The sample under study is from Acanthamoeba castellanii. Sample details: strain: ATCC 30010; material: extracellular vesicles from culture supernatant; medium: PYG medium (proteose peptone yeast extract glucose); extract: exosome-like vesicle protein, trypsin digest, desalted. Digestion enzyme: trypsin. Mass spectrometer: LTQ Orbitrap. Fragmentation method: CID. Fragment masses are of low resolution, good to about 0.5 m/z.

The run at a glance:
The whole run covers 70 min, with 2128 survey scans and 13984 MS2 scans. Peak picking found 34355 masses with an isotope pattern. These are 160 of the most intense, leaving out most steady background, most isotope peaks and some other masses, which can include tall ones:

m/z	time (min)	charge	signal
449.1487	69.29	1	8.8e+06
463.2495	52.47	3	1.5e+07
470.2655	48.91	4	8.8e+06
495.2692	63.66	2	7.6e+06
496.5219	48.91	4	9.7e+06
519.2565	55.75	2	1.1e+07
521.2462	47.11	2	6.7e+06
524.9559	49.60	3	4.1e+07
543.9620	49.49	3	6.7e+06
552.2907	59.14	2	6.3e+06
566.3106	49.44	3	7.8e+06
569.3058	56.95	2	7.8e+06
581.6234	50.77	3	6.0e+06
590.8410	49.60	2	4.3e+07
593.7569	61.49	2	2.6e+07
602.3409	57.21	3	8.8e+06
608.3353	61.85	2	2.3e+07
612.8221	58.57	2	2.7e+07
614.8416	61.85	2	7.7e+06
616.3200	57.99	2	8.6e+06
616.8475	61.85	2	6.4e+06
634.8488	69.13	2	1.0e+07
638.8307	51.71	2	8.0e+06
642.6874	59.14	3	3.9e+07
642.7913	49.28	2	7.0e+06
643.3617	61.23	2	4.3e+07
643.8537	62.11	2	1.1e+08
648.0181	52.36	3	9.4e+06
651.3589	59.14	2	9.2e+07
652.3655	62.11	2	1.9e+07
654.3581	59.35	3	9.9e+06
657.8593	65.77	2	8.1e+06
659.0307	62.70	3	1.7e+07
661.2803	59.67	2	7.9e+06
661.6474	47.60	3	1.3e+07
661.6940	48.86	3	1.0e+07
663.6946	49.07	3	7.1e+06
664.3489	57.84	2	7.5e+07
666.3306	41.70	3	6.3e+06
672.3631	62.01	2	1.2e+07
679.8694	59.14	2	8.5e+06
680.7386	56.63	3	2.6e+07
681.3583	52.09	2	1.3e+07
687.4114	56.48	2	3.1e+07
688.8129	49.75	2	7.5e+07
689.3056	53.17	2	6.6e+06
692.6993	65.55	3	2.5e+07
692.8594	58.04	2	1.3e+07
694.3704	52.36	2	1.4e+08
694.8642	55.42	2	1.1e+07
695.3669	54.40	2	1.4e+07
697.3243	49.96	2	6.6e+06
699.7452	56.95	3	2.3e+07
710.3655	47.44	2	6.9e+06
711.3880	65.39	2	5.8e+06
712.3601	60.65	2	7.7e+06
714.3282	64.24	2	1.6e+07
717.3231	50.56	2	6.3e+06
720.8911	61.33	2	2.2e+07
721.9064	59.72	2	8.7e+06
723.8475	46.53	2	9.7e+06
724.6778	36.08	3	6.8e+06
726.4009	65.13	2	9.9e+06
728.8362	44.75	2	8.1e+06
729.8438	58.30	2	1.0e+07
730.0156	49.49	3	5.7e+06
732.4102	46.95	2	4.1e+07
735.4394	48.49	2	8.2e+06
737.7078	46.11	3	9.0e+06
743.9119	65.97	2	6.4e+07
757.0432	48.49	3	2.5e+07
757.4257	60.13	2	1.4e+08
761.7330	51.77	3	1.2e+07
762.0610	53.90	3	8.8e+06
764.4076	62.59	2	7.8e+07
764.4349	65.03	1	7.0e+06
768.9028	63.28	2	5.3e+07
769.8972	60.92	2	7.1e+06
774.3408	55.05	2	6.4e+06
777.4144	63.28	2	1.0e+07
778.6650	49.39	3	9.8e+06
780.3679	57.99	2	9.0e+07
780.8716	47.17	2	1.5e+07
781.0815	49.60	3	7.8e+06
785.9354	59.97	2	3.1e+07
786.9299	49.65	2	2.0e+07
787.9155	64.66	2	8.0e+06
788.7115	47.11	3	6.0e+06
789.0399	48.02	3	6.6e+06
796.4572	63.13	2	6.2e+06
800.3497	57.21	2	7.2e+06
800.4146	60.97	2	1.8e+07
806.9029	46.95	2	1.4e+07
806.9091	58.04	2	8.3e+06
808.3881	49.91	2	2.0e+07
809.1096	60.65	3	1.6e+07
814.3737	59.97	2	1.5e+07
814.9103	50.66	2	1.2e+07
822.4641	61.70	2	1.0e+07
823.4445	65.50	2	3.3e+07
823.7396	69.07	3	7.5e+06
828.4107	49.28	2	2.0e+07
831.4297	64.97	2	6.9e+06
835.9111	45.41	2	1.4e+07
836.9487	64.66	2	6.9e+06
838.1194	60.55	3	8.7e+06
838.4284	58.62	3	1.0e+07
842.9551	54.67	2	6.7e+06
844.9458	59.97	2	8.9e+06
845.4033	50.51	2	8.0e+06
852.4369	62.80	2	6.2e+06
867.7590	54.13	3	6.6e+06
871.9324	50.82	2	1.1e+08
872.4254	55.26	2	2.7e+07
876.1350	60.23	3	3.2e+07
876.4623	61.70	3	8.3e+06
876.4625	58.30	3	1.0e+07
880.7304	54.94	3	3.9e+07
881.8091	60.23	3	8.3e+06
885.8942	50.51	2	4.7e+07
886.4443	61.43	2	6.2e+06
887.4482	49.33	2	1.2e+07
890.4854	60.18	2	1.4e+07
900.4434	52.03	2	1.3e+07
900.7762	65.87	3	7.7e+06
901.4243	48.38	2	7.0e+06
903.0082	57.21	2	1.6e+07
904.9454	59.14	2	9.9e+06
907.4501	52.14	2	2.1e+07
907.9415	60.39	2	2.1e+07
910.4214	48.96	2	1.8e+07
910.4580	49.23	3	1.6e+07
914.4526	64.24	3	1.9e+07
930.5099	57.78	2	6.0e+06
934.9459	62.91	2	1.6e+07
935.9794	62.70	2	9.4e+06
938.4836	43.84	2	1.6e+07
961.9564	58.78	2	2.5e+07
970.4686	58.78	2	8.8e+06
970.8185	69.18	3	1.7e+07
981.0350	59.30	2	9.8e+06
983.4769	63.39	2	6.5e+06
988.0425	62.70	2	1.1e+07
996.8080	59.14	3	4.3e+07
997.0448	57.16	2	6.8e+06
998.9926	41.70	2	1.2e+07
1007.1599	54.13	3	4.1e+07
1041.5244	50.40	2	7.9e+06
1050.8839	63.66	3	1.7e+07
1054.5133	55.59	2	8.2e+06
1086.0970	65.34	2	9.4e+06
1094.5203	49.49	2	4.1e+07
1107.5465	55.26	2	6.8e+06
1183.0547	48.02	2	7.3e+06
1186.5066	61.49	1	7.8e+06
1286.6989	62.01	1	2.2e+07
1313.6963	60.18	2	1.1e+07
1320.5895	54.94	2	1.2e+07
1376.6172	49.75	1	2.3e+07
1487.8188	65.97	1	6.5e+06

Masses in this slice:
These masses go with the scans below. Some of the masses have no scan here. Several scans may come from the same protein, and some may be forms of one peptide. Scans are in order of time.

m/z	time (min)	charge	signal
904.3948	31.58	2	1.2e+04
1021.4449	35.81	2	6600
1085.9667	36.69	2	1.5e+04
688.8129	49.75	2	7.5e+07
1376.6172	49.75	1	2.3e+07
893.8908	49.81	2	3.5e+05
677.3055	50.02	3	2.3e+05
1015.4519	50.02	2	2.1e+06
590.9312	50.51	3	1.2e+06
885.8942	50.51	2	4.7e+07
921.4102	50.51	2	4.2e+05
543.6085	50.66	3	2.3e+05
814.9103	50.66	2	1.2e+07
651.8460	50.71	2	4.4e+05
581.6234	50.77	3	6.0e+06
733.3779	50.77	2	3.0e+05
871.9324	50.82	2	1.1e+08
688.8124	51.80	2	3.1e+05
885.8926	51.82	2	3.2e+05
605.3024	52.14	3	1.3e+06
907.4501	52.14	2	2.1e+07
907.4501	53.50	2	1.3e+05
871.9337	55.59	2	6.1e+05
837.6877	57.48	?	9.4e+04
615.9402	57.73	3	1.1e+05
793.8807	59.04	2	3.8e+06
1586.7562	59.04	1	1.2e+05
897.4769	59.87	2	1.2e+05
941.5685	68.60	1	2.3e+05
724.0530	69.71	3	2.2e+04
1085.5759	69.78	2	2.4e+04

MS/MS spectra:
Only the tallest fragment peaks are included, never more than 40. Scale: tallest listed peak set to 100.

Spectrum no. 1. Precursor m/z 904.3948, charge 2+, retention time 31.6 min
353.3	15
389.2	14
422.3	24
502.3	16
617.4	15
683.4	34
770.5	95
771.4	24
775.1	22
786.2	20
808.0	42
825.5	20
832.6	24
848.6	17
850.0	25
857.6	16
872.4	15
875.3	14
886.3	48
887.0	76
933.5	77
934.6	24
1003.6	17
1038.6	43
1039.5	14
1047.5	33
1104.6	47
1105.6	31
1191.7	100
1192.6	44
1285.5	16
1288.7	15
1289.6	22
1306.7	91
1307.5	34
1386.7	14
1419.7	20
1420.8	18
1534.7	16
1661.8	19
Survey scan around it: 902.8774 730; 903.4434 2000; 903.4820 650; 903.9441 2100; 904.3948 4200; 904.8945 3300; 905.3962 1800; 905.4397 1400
Matched peaks:
422.3	y3
683.4	y5
770.5	y6
933.5	y7
1047.5	y8
1104.6	y9
1191.7	y10
1306.7	y11
1419.7	y12
775.1	y13 2+
825.5	y14 2+
389.2	b4
502.3	b5
617.4	b6
1038.6	b10
1285.5	b12
1386.7	b13
1661.8	b15
1288.7	y11-H2O
1289.6	y11-NH3
857.6	b9-H2O
771.4	y6 M+1
934.6	y7 M+1
1039.5	b10 M+1
1105.6	y9 M+1
1192.6	y10 M+1
1307.5	y11 M+1
1420.8	y12 M+1
Candidate peptides:
* ASTEIDSGNYSC(cam)TFQK (99%)
From: Inosineuridine preferring nucleoside hydrolase family protein (ACA1_101060, L8GG65)

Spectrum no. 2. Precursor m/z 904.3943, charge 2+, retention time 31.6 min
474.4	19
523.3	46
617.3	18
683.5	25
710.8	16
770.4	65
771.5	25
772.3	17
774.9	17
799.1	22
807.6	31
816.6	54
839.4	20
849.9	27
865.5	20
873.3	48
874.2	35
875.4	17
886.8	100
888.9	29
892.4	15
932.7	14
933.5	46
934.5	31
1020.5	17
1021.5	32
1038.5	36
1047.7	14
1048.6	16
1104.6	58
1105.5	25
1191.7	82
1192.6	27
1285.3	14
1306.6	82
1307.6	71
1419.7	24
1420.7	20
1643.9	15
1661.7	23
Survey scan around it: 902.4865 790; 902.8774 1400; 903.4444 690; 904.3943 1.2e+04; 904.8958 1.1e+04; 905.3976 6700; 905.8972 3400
Same precursor as scan 1 and at about the same time. Recurring here: scan 1's y6, y7, y8, y9, y10, y11, y12 and y13 2+.
Matched peaks:
523.3	y4
683.5	y5
770.4	y6
933.5	y7
1047.7	y8
1104.6	y9
1191.7	y10
1306.6	y11
1419.7	y12
774.9	y13 2+
617.3	b6
1038.5	b10
1661.7	b15
816.6	y14-H2O 2+
1020.5	b10-H2O
1021.5	b10-NH3
1643.9	b15-H2O
474.4	a5
771.5	y6 M+1
934.5	y7 M+1
1105.5	y9 M+1
1192.6	y10 M+1
1307.6	y11 M+1
1420.7	y12 M+1
Candidate peptides:
* ASTEIDSGNYSC(cam)TFQK (99%)
From: Inosineuridine preferring nucleoside hydrolase family protein (ACA1_101060, L8GG65)

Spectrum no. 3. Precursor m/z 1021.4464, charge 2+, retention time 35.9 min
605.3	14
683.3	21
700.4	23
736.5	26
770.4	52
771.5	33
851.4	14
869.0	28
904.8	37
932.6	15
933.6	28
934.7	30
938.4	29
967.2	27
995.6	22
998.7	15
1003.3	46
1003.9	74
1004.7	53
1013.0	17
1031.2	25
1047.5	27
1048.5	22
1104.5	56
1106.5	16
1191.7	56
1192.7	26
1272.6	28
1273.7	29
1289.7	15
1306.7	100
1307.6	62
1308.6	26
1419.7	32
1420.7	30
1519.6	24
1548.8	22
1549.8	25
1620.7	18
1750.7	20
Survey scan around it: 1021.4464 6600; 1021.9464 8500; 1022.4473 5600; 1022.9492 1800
Against scan 1, the neutral mass is about 234.10 Da heavier. Shared peaks include scan 1's y5, y6, y7, y8, y9, y10, y11 and y12. Shifted by that mass: scan 1's b5 to 736.5 (b7 here), b6 to 851.4 (b8 here), b10 to 1272.6 (b12 here), b12 to 1519.6 (b14 here), b13 to 1620.7 (b15 here).
Matched peaks:
683.3	y5
770.4	y6
933.6	y7
1047.5	y8
1104.5	y9
1191.7	y10
1306.7	y11
1419.7	y12
1548.8	y13
869.0	y15 2+
904.8	y16 2+
736.5	b7
851.4	b8
938.4	b9
995.6	b10
1272.6	b12
1519.6	b14
1620.7	b15
1289.7	y11-NH3
605.3	b6-H2O
1750.7	b16-NH3
771.5	y6 M+1
1048.5	y8 M+1
1192.7	y10 M+1
1307.6	y11 M+1
1420.7	y12 M+1
1549.8	y13 M+1
Candidate peptides:
* AYASTEIDSGNYSC(cam)TFQK (99%)
From: Inosineuridine preferring nucleoside hydrolase family protein (ACA1_101060, L8GG65)

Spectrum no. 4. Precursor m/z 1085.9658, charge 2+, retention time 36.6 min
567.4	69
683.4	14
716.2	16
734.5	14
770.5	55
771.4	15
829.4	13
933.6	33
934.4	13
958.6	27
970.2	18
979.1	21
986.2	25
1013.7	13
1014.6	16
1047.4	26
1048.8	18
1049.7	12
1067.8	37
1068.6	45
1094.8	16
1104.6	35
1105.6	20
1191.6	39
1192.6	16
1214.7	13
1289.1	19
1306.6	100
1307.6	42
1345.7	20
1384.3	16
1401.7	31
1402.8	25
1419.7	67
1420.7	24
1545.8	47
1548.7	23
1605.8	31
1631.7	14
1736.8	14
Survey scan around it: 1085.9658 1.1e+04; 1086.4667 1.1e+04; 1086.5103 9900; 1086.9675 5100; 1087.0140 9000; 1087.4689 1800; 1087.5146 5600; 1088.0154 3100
Compared with scan 3, the neutral mass is about 129.04 Da heavier. Shared peaks include that scan's y5, y6, y7, y9, y10, y11, y12 and y13. Shifted by that mass: scan 3's b12 to 1401.7 (b13 here).
Matched peaks:
683.4	y5
770.5	y6
933.6	y7
1104.6	y9
1191.6	y10
1306.6	y11
1419.7	y12
1548.7	y13
1736.8	y15
986.2	y17 2+
1401.7	b13
734.5	b7-H2O
1631.7	b15-NH3
771.4	y6 M+1
934.4	y7 M+1
1105.6	y9 M+1
1192.6	y10 M+1
1307.6	y11 M+1
1402.8	b13 M+1
1420.7	y12 M+1
Candidate peptides:
* EAYASTEIDSGNYSC(cam)TFQK (99%)
From: Inosineuridine preferring nucleoside hydrolase family protein (ACA1_101060, L8GG65)

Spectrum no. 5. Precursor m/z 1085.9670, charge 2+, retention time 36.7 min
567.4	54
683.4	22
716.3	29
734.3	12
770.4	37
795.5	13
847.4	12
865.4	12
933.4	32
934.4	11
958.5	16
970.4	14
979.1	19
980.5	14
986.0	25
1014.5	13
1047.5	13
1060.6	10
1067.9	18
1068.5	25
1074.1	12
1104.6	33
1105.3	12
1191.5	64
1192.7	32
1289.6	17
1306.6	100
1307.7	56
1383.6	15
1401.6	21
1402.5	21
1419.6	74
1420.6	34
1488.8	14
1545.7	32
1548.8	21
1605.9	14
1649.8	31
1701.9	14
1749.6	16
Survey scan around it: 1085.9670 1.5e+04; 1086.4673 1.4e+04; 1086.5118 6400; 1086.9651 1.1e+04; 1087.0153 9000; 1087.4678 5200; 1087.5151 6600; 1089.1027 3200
Same precursor as scan 4 and at about the same time. Recurring here: that scan's y6, y7, y9, y10, y11, y12, y13 and y17 2+.
Matched peaks:
683.4	y5
770.4	y6
933.4	y7
1047.5	y8
1104.6	y9
1191.5	y10
1306.6	y11
1419.6	y12
1548.8	y13
1649.8	y14
986.0	y17 2+
865.4	b8
980.5	b9
1401.6	b13
1488.8	b14
1749.6	b16
1289.6	y11-NH3
734.3	b7-H2O
847.4	b8-H2O
1383.6	b13-H2O
934.4	y7 M+1
1192.7	y10 M+1
1307.7	y11 M+1
1402.5	b13 M+1
1420.6	y12 M+1
Candidate peptides:
* EAYASTEIDSGNYSC(cam)TFQK (99%)
From: Inosineuridine preferring nucleoside hydrolase family protein (ACA1_101060, L8GG65)

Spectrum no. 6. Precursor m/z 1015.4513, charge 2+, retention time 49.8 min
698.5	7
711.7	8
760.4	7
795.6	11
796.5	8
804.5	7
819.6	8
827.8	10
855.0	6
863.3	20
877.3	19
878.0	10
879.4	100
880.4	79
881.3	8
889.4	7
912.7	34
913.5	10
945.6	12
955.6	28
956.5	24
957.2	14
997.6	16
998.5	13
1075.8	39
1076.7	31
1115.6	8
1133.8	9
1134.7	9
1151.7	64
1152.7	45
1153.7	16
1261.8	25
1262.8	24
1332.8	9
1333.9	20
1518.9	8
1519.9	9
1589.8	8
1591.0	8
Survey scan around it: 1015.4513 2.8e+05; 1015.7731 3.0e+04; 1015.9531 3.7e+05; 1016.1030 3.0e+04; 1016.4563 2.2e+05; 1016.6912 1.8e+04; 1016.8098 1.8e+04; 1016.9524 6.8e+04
Matched peaks:
698.5	y7
955.6	y9
1151.7	y11
879.4	b7
1075.8	b9
1261.8	b10
1332.8	b11
1518.9	b13
1589.8	b14
795.6	b14 2+
912.7	b16 2+
1133.8	y11-H2O
1076.7	b9 M+1
1152.7	y11 M+1
1262.8	b10 M+1
1519.9	b13 M+1
Candidate peptides:
* FMDRDDVPVWAGEAYAST (90%)
From: Inosineuridine preferring nucleoside hydrolase family protein (ACA1_101060, L8GG65)

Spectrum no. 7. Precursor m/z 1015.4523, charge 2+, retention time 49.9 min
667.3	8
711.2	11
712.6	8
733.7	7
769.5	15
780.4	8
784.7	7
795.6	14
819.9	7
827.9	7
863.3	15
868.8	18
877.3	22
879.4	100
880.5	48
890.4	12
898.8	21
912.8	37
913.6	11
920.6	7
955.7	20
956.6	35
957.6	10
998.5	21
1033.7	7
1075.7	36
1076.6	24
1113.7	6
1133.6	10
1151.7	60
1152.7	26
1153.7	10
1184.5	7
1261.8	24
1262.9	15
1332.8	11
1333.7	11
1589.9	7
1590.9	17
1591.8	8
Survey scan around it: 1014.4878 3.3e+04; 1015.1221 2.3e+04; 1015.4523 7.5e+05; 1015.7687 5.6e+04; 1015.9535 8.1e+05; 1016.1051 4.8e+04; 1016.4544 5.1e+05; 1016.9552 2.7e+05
The same precursor as scan 6 and at about the same time. Shared peaks include that scan's b9, b10, b11, b14, b14 2+, b16 2+, y9 and y11.
Matched peaks:
769.5	y8
955.7	y9
1151.7	y11
780.4	b6
879.4	b7
1075.7	b9
1261.8	b10
1332.8	b11
1589.9	b14
795.6	b14 2+
912.8	b16 2+
880.5	b7 M+1
1076.6	b9 M+1
1152.7	y11 M+1
1262.9	b10 M+1
1333.7	b11 M+1
Candidate peptides:
* FMDRDDVPVWAGEAYAST (90%)
From: Inosineuridine preferring nucleoside hydrolase family protein (ACA1_101060, L8GG65)

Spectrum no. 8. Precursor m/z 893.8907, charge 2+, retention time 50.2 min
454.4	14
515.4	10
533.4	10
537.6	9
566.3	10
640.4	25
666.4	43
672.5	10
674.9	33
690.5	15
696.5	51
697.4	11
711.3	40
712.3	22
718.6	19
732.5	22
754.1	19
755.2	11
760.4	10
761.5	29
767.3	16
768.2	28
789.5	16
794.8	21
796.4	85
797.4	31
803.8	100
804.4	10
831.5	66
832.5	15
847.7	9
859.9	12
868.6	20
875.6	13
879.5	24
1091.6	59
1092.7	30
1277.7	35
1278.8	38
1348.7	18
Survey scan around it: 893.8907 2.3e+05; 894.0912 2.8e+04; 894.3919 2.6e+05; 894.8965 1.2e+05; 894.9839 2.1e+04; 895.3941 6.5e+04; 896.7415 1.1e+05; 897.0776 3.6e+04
Matched peaks:
696.5	y6
566.3	b4
796.4	b6
1091.6	b9
1277.7	b10
1348.7	b11
674.9	b11 2+
697.4	y6 M+1
797.4	b6 M+1
1092.7	b9 M+1
Candidate peptides:
* FM(ox)DRDDVPVWAGEAY (98%)
From: Inosineuridine preferring nucleoside hydrolase family protein (ACA1_101060, L8GG65)

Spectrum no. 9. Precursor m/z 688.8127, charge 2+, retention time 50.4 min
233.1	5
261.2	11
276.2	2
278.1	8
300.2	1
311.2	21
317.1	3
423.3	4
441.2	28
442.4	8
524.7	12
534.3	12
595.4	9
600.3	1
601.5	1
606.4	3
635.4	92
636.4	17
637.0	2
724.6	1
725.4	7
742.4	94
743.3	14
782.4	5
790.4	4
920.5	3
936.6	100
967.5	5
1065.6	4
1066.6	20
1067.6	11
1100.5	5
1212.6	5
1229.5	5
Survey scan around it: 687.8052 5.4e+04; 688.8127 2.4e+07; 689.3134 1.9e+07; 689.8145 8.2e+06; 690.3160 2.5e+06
Matched peaks:
311.2	y2
635.4	y5
782.4	y6
936.6	y8
278.1	b2
441.2	b3
595.4	b5
742.4	b6
967.5	b8
1066.6	b9
1229.5	b10
261.2	b2-NH3
423.3	b3-H2O
725.4	b6-NH3
1212.6	b10-NH3
442.4	b3 M+1
636.4	y5 M+1
743.3	b6 M+1
1067.6	b9 M+1
Candidate peptides:
* NYYPGFPQVYE (99%)
From: Inosineuridine preferring nucleoside hydrolase family protein (ACA1_101060, L8GG65)

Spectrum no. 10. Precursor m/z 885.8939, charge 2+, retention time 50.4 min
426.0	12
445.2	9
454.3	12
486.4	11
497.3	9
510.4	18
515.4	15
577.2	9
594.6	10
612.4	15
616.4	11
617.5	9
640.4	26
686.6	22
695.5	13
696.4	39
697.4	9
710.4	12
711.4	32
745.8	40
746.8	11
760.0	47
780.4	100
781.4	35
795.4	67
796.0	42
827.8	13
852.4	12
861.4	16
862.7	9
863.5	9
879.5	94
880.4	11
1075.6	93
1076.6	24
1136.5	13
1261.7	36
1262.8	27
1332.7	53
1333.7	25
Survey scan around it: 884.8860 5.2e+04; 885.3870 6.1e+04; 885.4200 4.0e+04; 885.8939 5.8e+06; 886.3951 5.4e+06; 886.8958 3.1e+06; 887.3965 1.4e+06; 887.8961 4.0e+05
Relative to scan 8, the neutral mass is about 15.99 Da lighter. Recurring here: that scan's y6. Shifted by that mass: that scan's b6 to 780.4, b9 to 1075.6, b10 to 1261.7, b11 to 1332.7.
Matched peaks:
510.4	y5
696.4	y6
795.4	y7
780.4	b6
879.5	b7
1075.6	b9
1261.7	b10
1332.7	b11
695.5	b12 2+
760.0	b13 2+
861.4	b7-H2O
697.4	y6 M+1
781.4	b6 M+1
880.4	b7 M+1
1076.6	b9 M+1
1262.8	b10 M+1
1333.7	b11 M+1
Candidate peptides:
* FMDRDDVPVWAGEAY (99%)
From: Inosineuridine preferring nucleoside hydrolase family protein (ACA1_101060, L8GG65)

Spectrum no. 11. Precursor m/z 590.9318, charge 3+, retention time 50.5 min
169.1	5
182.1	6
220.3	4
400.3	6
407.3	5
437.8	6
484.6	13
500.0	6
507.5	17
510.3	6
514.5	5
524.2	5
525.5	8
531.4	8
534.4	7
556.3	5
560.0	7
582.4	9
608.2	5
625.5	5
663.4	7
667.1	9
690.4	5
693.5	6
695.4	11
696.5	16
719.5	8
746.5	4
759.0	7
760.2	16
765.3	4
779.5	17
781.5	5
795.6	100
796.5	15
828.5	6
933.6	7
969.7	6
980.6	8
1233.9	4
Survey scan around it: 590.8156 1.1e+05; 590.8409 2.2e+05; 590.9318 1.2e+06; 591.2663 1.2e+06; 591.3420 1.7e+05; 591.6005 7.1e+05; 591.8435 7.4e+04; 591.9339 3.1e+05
The same neutral mass as scan 10, in a different charge state and at about the same time. The peaks in common include scan 10's b12 2+, b13 2+, y5 and y6.
Matched peaks:
182.1	y1
510.3	y5
696.5	y6
667.1	b11 2+
695.4	b12 2+
760.2	b13 2+
795.6	y7 or b14 2+
Candidate peptides:
* FMDRDDVPVWAGEAY (99%)
From: Inosineuridine preferring nucleoside hydrolase family protein (ACA1_101060, L8GG65)

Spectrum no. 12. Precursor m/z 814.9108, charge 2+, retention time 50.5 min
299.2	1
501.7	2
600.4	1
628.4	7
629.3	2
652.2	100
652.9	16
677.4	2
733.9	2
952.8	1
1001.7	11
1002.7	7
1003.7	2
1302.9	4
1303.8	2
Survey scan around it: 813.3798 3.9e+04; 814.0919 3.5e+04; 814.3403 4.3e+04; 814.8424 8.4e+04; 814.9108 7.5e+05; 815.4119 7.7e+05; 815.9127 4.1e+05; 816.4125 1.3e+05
Matched peaks:
677.4	y5
1001.7	y8
1302.9	y11
652.2	y11 2+
628.4	b5
299.2	a2
600.4	a5
629.3	b5 M+1
1002.7	y8 M+1
1303.8	y11 M+1
Candidate peptides:
* YYPGFPQVYEPLR (75%)
* another sequence or form (25%)
From: Inosineuridine preferring nucleoside hydrolase family protein (ACA1_101060, L8GG65), if the peptide is right

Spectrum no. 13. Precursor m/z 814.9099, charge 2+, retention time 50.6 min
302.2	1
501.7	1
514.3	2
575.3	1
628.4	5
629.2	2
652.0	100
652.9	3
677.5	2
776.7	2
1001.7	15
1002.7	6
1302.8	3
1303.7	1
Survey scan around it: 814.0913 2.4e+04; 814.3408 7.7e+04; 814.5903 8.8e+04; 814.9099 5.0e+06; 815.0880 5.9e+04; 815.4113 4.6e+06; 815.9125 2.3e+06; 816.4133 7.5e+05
Matched peaks:
514.3	y4
677.5	y5
1001.7	y8
1302.8	y11
652.0	y11 2+
628.4	b5
1002.7	y8 M+1
1303.7	y11 M+1
Candidate peptides:
* YYPGFPQVYEPLR (99%)
From: Inosineuridine preferring nucleoside hydrolase family protein (ACA1_101060, L8GG65)

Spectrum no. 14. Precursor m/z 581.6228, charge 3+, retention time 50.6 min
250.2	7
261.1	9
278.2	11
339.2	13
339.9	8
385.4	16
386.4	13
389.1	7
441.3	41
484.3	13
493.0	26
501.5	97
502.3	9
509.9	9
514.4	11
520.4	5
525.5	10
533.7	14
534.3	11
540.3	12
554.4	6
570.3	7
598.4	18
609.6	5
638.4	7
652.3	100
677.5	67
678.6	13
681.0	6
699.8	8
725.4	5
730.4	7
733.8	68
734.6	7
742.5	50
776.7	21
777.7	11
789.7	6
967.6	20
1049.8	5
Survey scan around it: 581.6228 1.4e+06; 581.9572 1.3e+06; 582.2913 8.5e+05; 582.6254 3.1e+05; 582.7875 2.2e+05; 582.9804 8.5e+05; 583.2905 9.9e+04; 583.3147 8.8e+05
Against scan 13, this peptide measures about 114.04 Da heavier. The peaks in common include that scan's y4, y5 and y11 2+. Shifted by that mass: scan 13's b5 to 742.5 (b6 here).
Matched peaks:
385.4	y3
514.4	y4
677.5	y5
339.2	y5 2+
389.1	y6 2+
501.5	y8 2+
652.3	y11 2+
733.8	y12 2+
278.2	b2
441.3	b3
742.5	b6
967.6	b8
484.3	b8 2+
533.7	b9 2+
261.1	b2-NH3
520.4	b4-H2O
725.4	b6-NH3
250.2	a2
678.6	y5 M+1
Candidate peptides:
* NYYPGFPQVYEPLR (99%)
From: Inosineuridine preferring nucleoside hydrolase family protein (ACA1_101060, L8GG65)

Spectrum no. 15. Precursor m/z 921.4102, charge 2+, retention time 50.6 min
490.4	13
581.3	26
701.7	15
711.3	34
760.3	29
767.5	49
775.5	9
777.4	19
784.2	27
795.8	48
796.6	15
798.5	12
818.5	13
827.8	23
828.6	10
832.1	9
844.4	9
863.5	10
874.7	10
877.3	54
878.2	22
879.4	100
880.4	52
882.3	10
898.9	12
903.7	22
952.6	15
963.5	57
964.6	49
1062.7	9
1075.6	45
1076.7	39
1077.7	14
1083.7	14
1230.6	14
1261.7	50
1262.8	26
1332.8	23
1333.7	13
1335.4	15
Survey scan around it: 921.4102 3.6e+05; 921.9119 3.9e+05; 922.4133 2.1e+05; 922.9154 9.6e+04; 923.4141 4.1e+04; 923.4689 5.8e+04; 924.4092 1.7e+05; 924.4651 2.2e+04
Against scan 10, the neutral mass is about 71.03 Da heavier. The two peak together, so the shorter may have broken off the longer in the ion source. The peaks in common include scan 10's b7, b9, b10 and b11. Shifted by that mass: that scan's y5 to 581.3 (y6 here), y6 to 767.5 (y7 here).
Matched peaks:
581.3	y6
767.5	y7
963.5	y9
1062.7	y10
879.4	b7
1075.6	b9
1261.7	b10
1332.8	b11
880.4	b7 M+1
1076.7	b9 M+1
1262.8	b10 M+1
1333.7	b11 M+1
Candidate peptides:
* FMDRDDVPVWAGEAYA (99%)
From: Inosineuridine preferring nucleoside hydrolase family protein (ACA1_101060, L8GG65)

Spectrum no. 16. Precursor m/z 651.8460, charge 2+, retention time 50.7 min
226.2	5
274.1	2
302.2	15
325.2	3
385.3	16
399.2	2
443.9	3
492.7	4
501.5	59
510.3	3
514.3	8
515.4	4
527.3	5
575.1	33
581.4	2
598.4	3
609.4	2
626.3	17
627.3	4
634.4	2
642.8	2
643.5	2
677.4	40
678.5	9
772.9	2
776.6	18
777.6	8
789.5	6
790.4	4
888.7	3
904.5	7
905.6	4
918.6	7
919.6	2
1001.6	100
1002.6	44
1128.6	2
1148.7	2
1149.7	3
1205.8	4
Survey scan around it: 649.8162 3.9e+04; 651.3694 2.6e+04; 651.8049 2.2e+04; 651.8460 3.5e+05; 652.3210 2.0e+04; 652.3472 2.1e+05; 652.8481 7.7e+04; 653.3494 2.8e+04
Against scan 13, this peptide measures about 326.13 Da lighter. The peaks in common include scan 13's y4, y5 and y8. Moved by the same mass: scan 13's b5 to 302.2 (b3 here).
Matched peaks:
385.3	y3
514.3	y4
677.4	y5
776.6	y6
904.5	y7
1001.6	y8
501.5	y8 2+
1148.7	y9
575.1	y9 2+
1205.8	y10
302.2	b3
399.2	b4
527.3	b5
626.3	b6
789.5	b7
918.6	b8
1128.6	b10
510.3	b5-NH3
609.4	b6-NH3
274.1	a3
598.4	a6
515.4	y4 M+1
627.3	b6 M+1
678.5	y5 M+1
777.6	y6 M+1
790.4	b7 M+1
905.6	y7 M+1
919.6	b8 M+1
1002.6	y8 M+1
Candidate peptides:
* PGFPQVYEPLR (99%)
From: Inosineuridine preferring nucleoside hydrolase family protein (ACA1_101060, L8GG65)

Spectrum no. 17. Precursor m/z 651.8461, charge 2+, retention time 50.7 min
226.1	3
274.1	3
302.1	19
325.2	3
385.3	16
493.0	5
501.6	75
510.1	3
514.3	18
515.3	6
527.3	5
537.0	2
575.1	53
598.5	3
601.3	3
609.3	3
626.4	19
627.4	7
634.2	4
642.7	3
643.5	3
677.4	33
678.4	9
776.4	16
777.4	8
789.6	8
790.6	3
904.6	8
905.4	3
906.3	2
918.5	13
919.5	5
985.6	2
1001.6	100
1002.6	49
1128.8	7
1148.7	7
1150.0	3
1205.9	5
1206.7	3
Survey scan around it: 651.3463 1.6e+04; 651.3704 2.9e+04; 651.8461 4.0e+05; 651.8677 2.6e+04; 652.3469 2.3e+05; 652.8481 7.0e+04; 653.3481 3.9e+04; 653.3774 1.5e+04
The same precursor as scan 16 and at about the same time. The peaks in common include that scan's y4, y5, y6, y7, y8, y8 2+, y9 and y9 2+.
Matched peaks:
385.3	y3
514.3	y4
677.4	y5
776.4	y6
904.6	y7
1001.6	y8
501.6	y8 2+
1148.7	y9
575.1	y9 2+
302.1	b3
527.3	b5
626.4	b6
789.6	b7
918.5	b8
1128.8	b10
609.3	b6-NH3
274.1	a3
598.5	a6
515.3	y4 M+1
627.4	b6 M+1
678.4	y5 M+1
777.4	y6 M+1
790.6	b7 M+1
905.4	y7 M+1
919.5	b8 M+1
1002.6	y8 M+1
Candidate peptides:
* PGFPQVYEPLR (99%)
From: Inosineuridine preferring nucleoside hydrolase family protein (ACA1_101060, L8GG65)

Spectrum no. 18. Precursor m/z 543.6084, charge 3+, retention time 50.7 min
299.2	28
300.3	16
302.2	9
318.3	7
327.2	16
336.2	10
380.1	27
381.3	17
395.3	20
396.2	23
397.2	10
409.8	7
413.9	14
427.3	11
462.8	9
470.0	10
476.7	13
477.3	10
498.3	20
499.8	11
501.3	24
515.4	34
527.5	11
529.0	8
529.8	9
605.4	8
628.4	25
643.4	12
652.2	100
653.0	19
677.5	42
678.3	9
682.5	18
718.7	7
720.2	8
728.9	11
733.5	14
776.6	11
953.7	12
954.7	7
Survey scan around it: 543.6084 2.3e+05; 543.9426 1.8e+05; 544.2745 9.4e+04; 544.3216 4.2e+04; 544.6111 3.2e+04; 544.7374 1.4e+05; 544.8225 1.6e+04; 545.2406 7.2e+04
The same neutral mass as scan 13, at another charge and at about the same time. The peaks in common include scan 13's b5, y5 and y11 2+.
Matched peaks:
677.5	y5
776.6	y6
501.3	y8 2+
652.2	y11 2+
733.5	y12 2+
327.2	b2
628.4	b5
427.3	b7 2+
476.7	b8 2+
299.2	a2
396.2	a3
Candidate peptides:
* YYPGFPQVYEPLR (80%)
* another sequence or form (20%)
From: Inosineuridine preferring nucleoside hydrolase family protein (ACA1_101060, L8GG65), if the peptide is right

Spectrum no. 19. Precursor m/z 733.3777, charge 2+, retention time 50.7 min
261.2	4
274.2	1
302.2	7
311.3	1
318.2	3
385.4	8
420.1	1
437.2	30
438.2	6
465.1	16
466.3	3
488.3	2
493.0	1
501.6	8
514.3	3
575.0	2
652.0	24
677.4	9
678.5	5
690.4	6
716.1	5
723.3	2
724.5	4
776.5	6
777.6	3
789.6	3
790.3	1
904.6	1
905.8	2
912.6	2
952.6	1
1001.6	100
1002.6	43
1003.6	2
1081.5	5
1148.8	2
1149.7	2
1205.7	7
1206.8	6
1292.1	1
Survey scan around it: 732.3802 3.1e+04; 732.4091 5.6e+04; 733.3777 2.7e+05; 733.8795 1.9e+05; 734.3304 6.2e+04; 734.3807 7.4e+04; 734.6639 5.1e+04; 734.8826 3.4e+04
Against scan 17, the neutral mass is about 163.06 Da heavier. The peaks in common include that scan's y3, y4, y5, y6, y8, y8 2+ and y9 2+. Moved by the same mass: that scan's b3 to 465.1 (b4 here), b5 to 690.4 (b6 here), b6 to 789.6 (b7 here), b7 to 952.6 (b8 here), b8 to 1081.5 (b9 here).
Matched peaks:
385.4	y3
514.3	y4
677.4	y5
776.5	y6
1001.6	y8
501.6	y8 2+
575.0	y9 2+
1205.7	y10
652.0	y11 2+
261.2	b2
318.2	b3
465.1	b4
690.4	b6
789.6	b7
952.6	b8
1081.5	b9
437.2	a4
724.5	parent-H2O 2+
466.3	b4 M+1
678.5	y5 M+1
777.6	y6 M+1
1002.6	y8 M+1
1206.8	y10 M+1
Candidate peptides:
* YPGFPQVYEPLR (99%)
From: Inosineuridine preferring nucleoside hydrolase family protein (ACA1_101060, L8GG65)

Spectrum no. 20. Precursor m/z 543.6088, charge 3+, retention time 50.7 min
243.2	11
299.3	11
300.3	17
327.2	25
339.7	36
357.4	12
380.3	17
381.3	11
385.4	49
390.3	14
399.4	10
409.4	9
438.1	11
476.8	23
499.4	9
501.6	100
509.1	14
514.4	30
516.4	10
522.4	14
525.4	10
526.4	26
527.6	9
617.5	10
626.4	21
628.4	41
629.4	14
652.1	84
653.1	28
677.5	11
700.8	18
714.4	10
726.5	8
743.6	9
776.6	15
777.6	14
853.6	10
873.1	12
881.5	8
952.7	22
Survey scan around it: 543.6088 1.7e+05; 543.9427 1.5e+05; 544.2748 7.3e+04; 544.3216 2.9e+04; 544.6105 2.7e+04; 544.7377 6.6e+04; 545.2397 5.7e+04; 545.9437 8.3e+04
Same neutral mass as scan 13, in a different charge state and at about the same time. The peaks in common include that scan's b5, y4, y5 and y11 2+.
Matched peaks:
385.4	y3
514.4	y4
677.5	y5
339.7	y5 2+
776.6	y6
501.6	y8 2+
652.1	y11 2+
327.2	b2
628.4	b5
853.6	b7
952.7	b8
476.8	b8 2+
299.3	a2
629.4	b5 M+1
Candidate peptides:
* YYPGFPQVYEPLR (99%)
From: Inosineuridine preferring nucleoside hydrolase family protein (ACA1_101060, L8GG65)

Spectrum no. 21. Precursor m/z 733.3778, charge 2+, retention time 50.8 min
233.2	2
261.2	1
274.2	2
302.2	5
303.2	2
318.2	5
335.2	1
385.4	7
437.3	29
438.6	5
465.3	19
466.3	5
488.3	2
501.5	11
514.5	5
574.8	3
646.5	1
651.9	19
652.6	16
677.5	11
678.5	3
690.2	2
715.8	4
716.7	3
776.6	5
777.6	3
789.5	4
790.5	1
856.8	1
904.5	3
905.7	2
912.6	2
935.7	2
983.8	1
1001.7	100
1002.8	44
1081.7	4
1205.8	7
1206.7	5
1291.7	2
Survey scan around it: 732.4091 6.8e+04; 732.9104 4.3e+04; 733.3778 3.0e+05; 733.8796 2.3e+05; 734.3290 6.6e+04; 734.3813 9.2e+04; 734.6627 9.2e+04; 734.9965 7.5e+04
The same precursor as scan 19 and at about the same time. The peaks in common include scan 19's y4, y5, y6, y8, y8 2+, y9 2+, y10 and y11 2+.
Matched peaks:
385.4	y3
514.5	y4
677.5	y5
776.6	y6
904.5	y7
1001.7	y8
501.5	y8 2+
574.8	y9 2+
1205.8	y10
651.9	y11 2+
318.2	b3
465.3	b4
789.5	b7
1081.7	b9
1291.7	b11
437.3	a4
466.3	b4 M+1
678.5	y5 M+1
777.6	y6 M+1
790.5	b7 M+1
905.7	y7 M+1
1002.8	y8 M+1
1206.7	y10 M+1
Candidate peptides:
* YPGFPQVYEPLR (99%)
From: Inosineuridine preferring nucleoside hydrolase family protein (ACA1_101060, L8GG65)

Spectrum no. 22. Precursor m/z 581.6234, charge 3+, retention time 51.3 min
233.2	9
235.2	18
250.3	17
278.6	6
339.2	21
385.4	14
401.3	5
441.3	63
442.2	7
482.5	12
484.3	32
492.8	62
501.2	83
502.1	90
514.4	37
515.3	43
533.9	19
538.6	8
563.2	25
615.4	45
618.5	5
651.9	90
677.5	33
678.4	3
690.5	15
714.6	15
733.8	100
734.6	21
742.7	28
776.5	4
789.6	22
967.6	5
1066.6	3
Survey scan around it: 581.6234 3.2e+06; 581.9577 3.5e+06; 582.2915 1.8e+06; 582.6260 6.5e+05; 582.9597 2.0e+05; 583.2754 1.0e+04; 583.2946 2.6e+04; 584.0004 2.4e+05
Same precursor as scan 14. Shared peaks include that scan's b9 2+, y3, y4, y5, y5 2+, y8 2+, y11 2+ and y12 2+.
Matched peaks:
385.4	y3
514.4	y4
677.5	y5
339.2	y5 2+
776.5	y6
501.2	y8 2+
651.9	y11 2+
733.8	y12 2+
441.3	b3
967.6	b8
484.3	b8 2+
1066.6	b9
533.9	b9 2+
615.4	b10 2+
250.3	a2
442.2	b3 M+1
678.4	y5 M+1
Candidate peptides:
* NYYPGFPQVYEPLR (99%)
From: Inosineuridine preferring nucleoside hydrolase family protein (ACA1_101060, L8GG65)

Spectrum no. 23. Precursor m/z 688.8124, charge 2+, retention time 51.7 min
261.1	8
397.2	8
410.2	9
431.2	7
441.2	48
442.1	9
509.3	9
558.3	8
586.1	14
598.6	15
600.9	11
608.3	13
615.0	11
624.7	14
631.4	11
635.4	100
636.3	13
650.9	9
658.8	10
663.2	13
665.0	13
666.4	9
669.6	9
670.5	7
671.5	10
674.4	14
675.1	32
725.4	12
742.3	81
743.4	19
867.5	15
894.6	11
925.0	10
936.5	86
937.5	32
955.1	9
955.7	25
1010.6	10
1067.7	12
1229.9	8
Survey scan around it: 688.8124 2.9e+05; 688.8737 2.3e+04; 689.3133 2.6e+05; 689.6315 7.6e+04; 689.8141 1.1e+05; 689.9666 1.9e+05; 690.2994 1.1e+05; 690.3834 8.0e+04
Same precursor as scan 9. The peaks in common include that scan's b3, b6, y5 and y8.
Matched peaks:
410.2	y3
635.4	y5
936.5	y8
441.2	b3
742.3	b6
261.1	b2-NH3
725.4	b6-NH3
442.1	b3 M+1
636.3	y5 M+1
743.4	b6 M+1
937.5	y8 M+1
Candidate peptides:
* NYYPGFPQVYE (65%)
* another sequence or form (35%)
From: Inosineuridine preferring nucleoside hydrolase family protein (ACA1_101060, L8GG65), if the peptide is right

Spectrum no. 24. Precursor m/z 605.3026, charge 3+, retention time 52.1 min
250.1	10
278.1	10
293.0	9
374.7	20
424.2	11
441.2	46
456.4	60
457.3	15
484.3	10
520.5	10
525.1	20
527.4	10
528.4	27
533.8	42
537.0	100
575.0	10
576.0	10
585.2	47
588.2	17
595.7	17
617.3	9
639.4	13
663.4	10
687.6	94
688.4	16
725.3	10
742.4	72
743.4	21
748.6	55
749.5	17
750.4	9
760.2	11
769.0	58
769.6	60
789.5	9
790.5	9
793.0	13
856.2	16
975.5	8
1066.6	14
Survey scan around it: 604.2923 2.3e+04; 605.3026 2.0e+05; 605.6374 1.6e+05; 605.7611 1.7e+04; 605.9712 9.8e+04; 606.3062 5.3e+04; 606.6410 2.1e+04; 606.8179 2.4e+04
Relative to scan 22, this peptide measures about 71.04 Da heavier. Recurring here: scan 22's b3, b8 2+, b9 and b9 2+. Shifted by that mass, divided by the ion's charge: scan 22's y3 to 456.4 (y4 here), y4 to 585.2 (y5 here), y5 to 748.6 (y6 here), y5 2+ to 374.7 (y6 2+ here), y8 2+ to 537.0 (y9 2+ here).
Matched peaks:
456.4	y4
585.2	y5
748.6	y6
374.7	y6 2+
975.5	y8
537.0	y9 2+
687.6	y12 2+
769.0	y13 2+
278.1	b2
441.2	b3
742.4	b6
484.3	b8 2+
1066.6	b9
533.8	b9 2+
725.3	b6-NH3
250.1	a2
424.2	b3-NH3 or y7 2+
457.3	y4 M+1
743.4	b6 M+1
749.5	y6 M+1
Candidate peptides:
* NYYPGFPQVYEPLRA (99%)
From: Inosineuridine preferring nucleoside hydrolase family protein (ACA1_101060, L8GG65)

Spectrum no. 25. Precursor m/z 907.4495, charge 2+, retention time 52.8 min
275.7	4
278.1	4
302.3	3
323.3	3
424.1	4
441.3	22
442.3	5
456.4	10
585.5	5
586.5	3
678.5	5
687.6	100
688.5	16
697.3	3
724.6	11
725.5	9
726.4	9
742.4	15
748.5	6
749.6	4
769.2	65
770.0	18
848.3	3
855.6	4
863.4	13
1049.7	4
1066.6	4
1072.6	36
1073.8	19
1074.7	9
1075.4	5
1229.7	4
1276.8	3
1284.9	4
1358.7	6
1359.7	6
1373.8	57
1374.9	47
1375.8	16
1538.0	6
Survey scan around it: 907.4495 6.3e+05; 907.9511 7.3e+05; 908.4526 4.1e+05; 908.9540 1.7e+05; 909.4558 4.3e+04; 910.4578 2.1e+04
The same neutral mass as scan 24, at another charge. Recurring here: that scan's b3, b6, b9, y4, y5, y6, y12 2+ and y13 2+.
Matched peaks:
456.4	y4
585.5	y5
748.5	y6
1072.6	y9
1276.8	y11
1373.8	y12
687.6	y12 2+
769.2	y13 2+
441.3	b3
742.4	b6
1066.6	b9
1229.7	b10
1358.7	b11
863.4	b14 2+
678.5	y12-H2O 2+
724.6	b6-H2O
1049.7	b9-NH3
442.3	b3 M+1
1073.8	y9 M+1
1359.7	b11 M+1
1374.9	y12 M+1
Candidate peptides:
* NYYPGFPQVYEPLRA (99%)
From: Inosineuridine preferring nucleoside hydrolase family protein (ACA1_101060, L8GG65)

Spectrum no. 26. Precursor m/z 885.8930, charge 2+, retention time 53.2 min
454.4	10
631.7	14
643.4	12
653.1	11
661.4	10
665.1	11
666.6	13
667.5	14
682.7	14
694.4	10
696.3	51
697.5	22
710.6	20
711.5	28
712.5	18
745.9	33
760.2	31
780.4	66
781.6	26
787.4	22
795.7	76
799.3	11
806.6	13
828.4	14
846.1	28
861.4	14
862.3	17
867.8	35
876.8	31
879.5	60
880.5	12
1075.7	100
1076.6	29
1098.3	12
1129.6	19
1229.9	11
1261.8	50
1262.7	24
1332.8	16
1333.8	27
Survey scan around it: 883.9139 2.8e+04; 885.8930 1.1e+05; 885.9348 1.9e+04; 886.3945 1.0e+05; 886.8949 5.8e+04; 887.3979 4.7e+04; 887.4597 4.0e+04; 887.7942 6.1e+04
The same precursor as scan 10, but 3 min later. Shared peaks include scan 10's b6, b7, b9, b10, b11, b13 2+, y6 and y7.
Matched peaks:
696.3	y6
795.7	y7
780.4	b6
879.5	b7
1075.7	b9
1261.8	b10
631.7	b10 2+
1332.8	b11
760.2	b13 2+
861.4	b7-H2O
876.8	parent-H2O 2+
697.5	y6 M+1
880.5	b7 M+1
1076.6	b9 M+1
1262.7	b10 M+1
Candidate peptides:
* FMDRDDVPVWAGEAY (99%)
From: Inosineuridine preferring nucleoside hydrolase family protein (ACA1_101060, L8GG65)

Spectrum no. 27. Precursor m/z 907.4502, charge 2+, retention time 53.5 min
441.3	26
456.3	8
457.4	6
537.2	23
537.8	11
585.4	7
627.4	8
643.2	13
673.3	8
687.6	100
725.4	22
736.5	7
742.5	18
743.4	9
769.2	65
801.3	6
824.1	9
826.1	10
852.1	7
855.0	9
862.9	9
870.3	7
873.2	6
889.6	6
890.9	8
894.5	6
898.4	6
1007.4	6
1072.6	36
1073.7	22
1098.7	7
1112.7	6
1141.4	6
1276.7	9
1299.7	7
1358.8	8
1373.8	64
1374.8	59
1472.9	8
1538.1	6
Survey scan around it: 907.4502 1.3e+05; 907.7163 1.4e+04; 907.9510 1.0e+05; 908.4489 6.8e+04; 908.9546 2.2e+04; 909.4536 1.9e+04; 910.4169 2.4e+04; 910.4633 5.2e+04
Same neutral mass as scan 24, in a different charge state. Shared peaks include scan 24's b3, b6, y4, y5, y9 2+, y12 2+ and y13 2+.
Matched peaks:
456.3	y4
585.4	y5
1072.6	y9
537.2	y9 2+
1276.7	y11
1373.8	y12
687.6	y12 2+
769.2	y13 2+
441.3	b3
742.5	b6
1358.8	b11
862.9	b14 2+
725.4	b6-NH3
898.4	parent-H2O 2+
743.4	b6 M+1
1073.7	y9 M+1
1374.8	y12 M+1
Candidate peptides:
* NYYPGFPQVYEPLRA (99%)
From: Inosineuridine preferring nucleoside hydrolase family protein (ACA1_101060, L8GG65)

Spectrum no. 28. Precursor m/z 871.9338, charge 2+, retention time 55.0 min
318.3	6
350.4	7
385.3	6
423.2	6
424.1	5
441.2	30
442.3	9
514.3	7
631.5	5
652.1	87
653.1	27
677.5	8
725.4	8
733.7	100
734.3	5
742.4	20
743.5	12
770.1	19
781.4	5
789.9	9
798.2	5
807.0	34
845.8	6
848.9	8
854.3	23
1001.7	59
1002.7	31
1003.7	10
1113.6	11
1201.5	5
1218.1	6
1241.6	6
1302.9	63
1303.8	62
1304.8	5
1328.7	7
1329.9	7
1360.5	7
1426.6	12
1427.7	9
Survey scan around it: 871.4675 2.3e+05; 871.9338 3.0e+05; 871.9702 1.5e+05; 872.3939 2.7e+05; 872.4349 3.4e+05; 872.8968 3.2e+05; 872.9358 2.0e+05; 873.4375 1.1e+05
Same neutral mass as scan 22, in a different charge state, but 4 min later. Recurring here: that scan's b3, y3, y4, y5, y11 2+ and y12 2+.
Matched peaks:
385.3	y3
514.3	y4
677.5	y5
1001.7	y8
1302.9	y11
652.1	y11 2+
733.7	y12 2+
441.2	b3
742.4	b6
423.2	b3-H2O
725.4	b6-NH3
442.3	b3 M+1
743.5	b6 M+1
1002.7	y8 M+1
1303.8	y11 M+1
Candidate peptides:
* NYYPGFPQVYEPLR (90%)
From: Inosineuridine preferring nucleoside hydrolase family protein (ACA1_101060, L8GG65)

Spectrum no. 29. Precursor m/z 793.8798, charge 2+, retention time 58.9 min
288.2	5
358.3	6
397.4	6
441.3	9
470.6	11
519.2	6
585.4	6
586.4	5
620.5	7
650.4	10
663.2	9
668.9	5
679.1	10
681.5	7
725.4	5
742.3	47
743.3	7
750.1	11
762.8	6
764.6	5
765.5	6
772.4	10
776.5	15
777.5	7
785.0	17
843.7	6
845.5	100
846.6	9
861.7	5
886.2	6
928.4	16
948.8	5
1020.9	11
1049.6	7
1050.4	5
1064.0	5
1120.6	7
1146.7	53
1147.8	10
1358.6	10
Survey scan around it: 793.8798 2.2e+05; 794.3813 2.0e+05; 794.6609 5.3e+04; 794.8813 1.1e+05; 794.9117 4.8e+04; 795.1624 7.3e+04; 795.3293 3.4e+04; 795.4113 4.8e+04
Compared with scan 14, the neutral mass is about 156.10 Da lighter. Shared peaks include that scan's b3 and b6. Moved by the same mass: scan 14's y4 to 358.3 (y3 here).
Matched peaks:
358.3	y3
620.5	y5
845.5	y7
1146.7	y10
441.3	b3
742.3	b6
1358.6	b11
725.4	b6-NH3
785.0	parent-H2O 2+
743.3	b6 M+1
846.6	y7 M+1
1147.8	y10 M+1
Candidate peptides:
* NYYPGFPQVYEPL (99%)
From: Inosineuridine preferring nucleoside hydrolase family protein (ACA1_101060, L8GG65)

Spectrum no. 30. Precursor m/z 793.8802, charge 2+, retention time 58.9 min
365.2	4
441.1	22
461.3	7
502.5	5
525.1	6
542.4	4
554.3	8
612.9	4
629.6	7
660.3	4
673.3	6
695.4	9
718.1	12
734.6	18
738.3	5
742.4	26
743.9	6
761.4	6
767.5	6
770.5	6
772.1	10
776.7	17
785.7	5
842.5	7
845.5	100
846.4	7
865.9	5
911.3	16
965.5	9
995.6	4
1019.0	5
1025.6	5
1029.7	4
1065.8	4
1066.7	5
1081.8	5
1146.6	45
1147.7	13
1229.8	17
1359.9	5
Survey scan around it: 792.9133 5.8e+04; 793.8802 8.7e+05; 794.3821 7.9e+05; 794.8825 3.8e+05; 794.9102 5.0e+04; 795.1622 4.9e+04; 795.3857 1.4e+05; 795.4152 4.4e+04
Same precursor as scan 29 and at about the same time. The peaks in common include scan 29's b3, b6, y7 and y10.
Matched peaks:
845.5	y7
1146.6	y10
441.1	b3
742.4	b6
1066.7	b9
1229.8	b10
846.4	y7 M+1
1147.7	y10 M+1
Candidate peptides:
* NYYPGFPQVYEPL (50%)
* another sequence or form (50%)
From: Inosineuridine preferring nucleoside hydrolase family protein (ACA1_101060, L8GG65), if the peptide is right

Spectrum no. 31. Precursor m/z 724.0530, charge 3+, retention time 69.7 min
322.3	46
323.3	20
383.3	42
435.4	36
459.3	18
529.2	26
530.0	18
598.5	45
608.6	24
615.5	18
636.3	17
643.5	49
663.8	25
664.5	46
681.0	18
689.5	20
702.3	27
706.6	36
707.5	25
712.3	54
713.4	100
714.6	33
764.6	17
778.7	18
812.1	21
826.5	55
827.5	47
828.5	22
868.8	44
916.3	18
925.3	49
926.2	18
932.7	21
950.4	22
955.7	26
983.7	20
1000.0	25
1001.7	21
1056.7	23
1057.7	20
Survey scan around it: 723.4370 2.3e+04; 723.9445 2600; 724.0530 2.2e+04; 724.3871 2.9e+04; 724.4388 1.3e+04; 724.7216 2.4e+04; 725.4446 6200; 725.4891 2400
Matched peaks:
322.3	y2
435.4	y3
598.5	y4
713.4	y5
826.5	y6
1056.7	y8
636.3	y10 2+
664.5	y11 2+
764.6	y13 2+
383.3	b4
643.5	b6
1001.7	b10
608.6	b12 2+
868.8	b16 2+
925.3	b17 2+
812.1	y14-H2O 2+
916.3	b17-H2O 2+
714.6	y5 M+1
1057.7	y8 M+1
Candidate peptides:
* GPVEFLSLGTLTEIDYLFR (99%)
From: Inosineuridine preferring nucleoside hydrolase family protein (ACA1_101060, L8GG65)

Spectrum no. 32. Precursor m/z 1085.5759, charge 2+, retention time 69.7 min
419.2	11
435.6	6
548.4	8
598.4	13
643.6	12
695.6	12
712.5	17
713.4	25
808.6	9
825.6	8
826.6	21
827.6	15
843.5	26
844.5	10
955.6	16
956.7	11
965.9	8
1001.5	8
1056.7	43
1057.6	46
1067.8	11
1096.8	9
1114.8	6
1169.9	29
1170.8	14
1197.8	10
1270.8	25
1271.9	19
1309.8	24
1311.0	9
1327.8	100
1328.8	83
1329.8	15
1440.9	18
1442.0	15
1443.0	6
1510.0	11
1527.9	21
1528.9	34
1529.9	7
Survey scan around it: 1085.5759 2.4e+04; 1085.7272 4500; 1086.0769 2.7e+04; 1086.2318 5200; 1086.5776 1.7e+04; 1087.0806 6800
The same neutral mass as scan 31, at another charge and at about the same time. Shared peaks include scan 31's b6, b10, y3, y4, y5, y6 and y8.
Matched peaks:
435.6	y3
598.4	y4
713.4	y5
826.6	y6
955.6	y7
1056.7	y8
1169.9	y9
1270.8	y10
1327.8	y11
1440.9	y12
1527.9	y13
643.6	b6
843.5	b8
1001.5	b10
1114.8	b11
695.6	y5-H2O
808.6	y6-H2O
1309.8	y11-H2O
1510.0	y13-H2O
712.5	b7-H2O
825.6	b8-H2O
1197.8	b12-H2O
844.5	b8 M+1
956.7	y7 M+1
1170.8	y9 M+1
1271.9	y10 M+1
1311.0	y11-H2O M+1
1328.8	y11 M+1
1442.0	y12 M+1
Candidate peptides:
* GPVEFLSLGTLTEIDYLFR (99%)
From: Inosineuridine preferring nucleoside hydrolase family protein (ACA1_101060, L8GG65)

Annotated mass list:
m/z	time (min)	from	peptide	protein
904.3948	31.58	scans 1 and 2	ASTEIDSGNYSC(cam)TFQK	Inosineuridine preferring nucleoside hydrolase family protein (L8GG65)
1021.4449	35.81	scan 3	AYASTEIDSGNYSC(cam)TFQK	Inosineuridine preferring nucleoside hydrolase family protein (L8GG65)
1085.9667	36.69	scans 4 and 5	EAYASTEIDSGNYSC(cam)TFQK	Inosineuridine preferring nucleoside hydrolase family protein (L8GG65)
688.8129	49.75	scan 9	NYYPGFPQVYE	Inosineuridine preferring nucleoside hydrolase family protein (L8GG65)
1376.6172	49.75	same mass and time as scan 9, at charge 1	NYYPGFPQVYE	Inosineuridine preferring nucleoside hydrolase family protein (L8GG65)
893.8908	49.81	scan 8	FM(ox)DRDDVPVWAGEAY	Inosineuridine preferring nucleoside hydrolase family protein (L8GG65)
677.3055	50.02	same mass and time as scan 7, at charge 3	FMDRDDVPVWAGEAYAST	Inosineuridine preferring nucleoside hydrolase family protein (L8GG65)
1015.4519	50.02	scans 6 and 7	FMDRDDVPVWAGEAYAST	Inosineuridine preferring nucleoside hydrolase family protein (L8GG65)
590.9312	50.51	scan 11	FMDRDDVPVWAGEAY	Inosineuridine preferring nucleoside hydrolase family protein (L8GG65)
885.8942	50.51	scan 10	FMDRDDVPVWAGEAY	Inosineuridine preferring nucleoside hydrolase family protein (L8GG65)
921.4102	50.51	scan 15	FMDRDDVPVWAGEAYA	Inosineuridine preferring nucleoside hydrolase family protein (L8GG65)
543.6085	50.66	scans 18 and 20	YYPGFPQVYEPLR	Inosineuridine preferring nucleoside hydrolase family protein (L8GG65)
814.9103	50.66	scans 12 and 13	YYPGFPQVYEPLR	Inosineuridine preferring nucleoside hydrolase family protein (L8GG65)
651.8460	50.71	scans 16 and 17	PGFPQVYEPLR	Inosineuridine preferring nucleoside hydrolase family protein (L8GG65)
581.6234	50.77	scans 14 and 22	NYYPGFPQVYEPLR	Inosineuridine preferring nucleoside hydrolase family protein (L8GG65)
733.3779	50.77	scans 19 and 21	YPGFPQVYEPLR	Inosineuridine preferring nucleoside hydrolase family protein (L8GG65)
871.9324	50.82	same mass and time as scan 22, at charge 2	NYYPGFPQVYEPLR	Inosineuridine preferring nucleoside hydrolase family protein (L8GG65)
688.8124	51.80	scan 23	NYYPGFPQVYE (uncertain)	Inosineuridine preferring nucleoside hydrolase family protein (L8GG65), if the peptide is right
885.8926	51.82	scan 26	FMDRDDVPVWAGEAY	Inosineuridine preferring nucleoside hydrolase family protein (L8GG65)
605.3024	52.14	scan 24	NYYPGFPQVYEPLRA	Inosineuridine preferring nucleoside hydrolase family protein (L8GG65)
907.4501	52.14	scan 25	NYYPGFPQVYEPLRA	Inosineuridine preferring nucleoside hydrolase family protein (L8GG65)
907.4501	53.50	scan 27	NYYPGFPQVYEPLRA	Inosineuridine preferring nucleoside hydrolase family protein (L8GG65)
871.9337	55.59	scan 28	NYYPGFPQVYEPLR	Inosineuridine preferring nucleoside hydrolase family protein (L8GG65)
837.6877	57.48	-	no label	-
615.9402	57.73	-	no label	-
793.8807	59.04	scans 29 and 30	NYYPGFPQVYEPL	Inosineuridine preferring nucleoside hydrolase family protein (L8GG65)
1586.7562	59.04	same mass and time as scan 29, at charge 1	NYYPGFPQVYEPL	Inosineuridine preferring nucleoside hydrolase family protein (L8GG65)
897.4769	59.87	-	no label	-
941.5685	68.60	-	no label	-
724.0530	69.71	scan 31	GPVEFLSLGTLTEIDYLFR	Inosineuridine preferring nucleoside hydrolase family protein (L8GG65)
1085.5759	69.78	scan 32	GPVEFLSLGTLTEIDYLFR	Inosineuridine preferring nucleoside hydrolase family protein (L8GG65)

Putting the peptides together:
- Scans 1, 2, 3, 4, 5, 6, 7, 8, 9, 10, 11, 13, 14, 15, 16, 17, 19, 20, 21, 22, 24, 25, 26, 27, 28, 29, 31 and 32: 14 peptides of Inosineuridine preferring nucleoside hydrolase family protein (ACA1_101060, L8GG65). These scans cover residues 89-119, 122-136 and 143-161 of its 340 residues. Scans 12, 18, 23 and 30 may belong here too.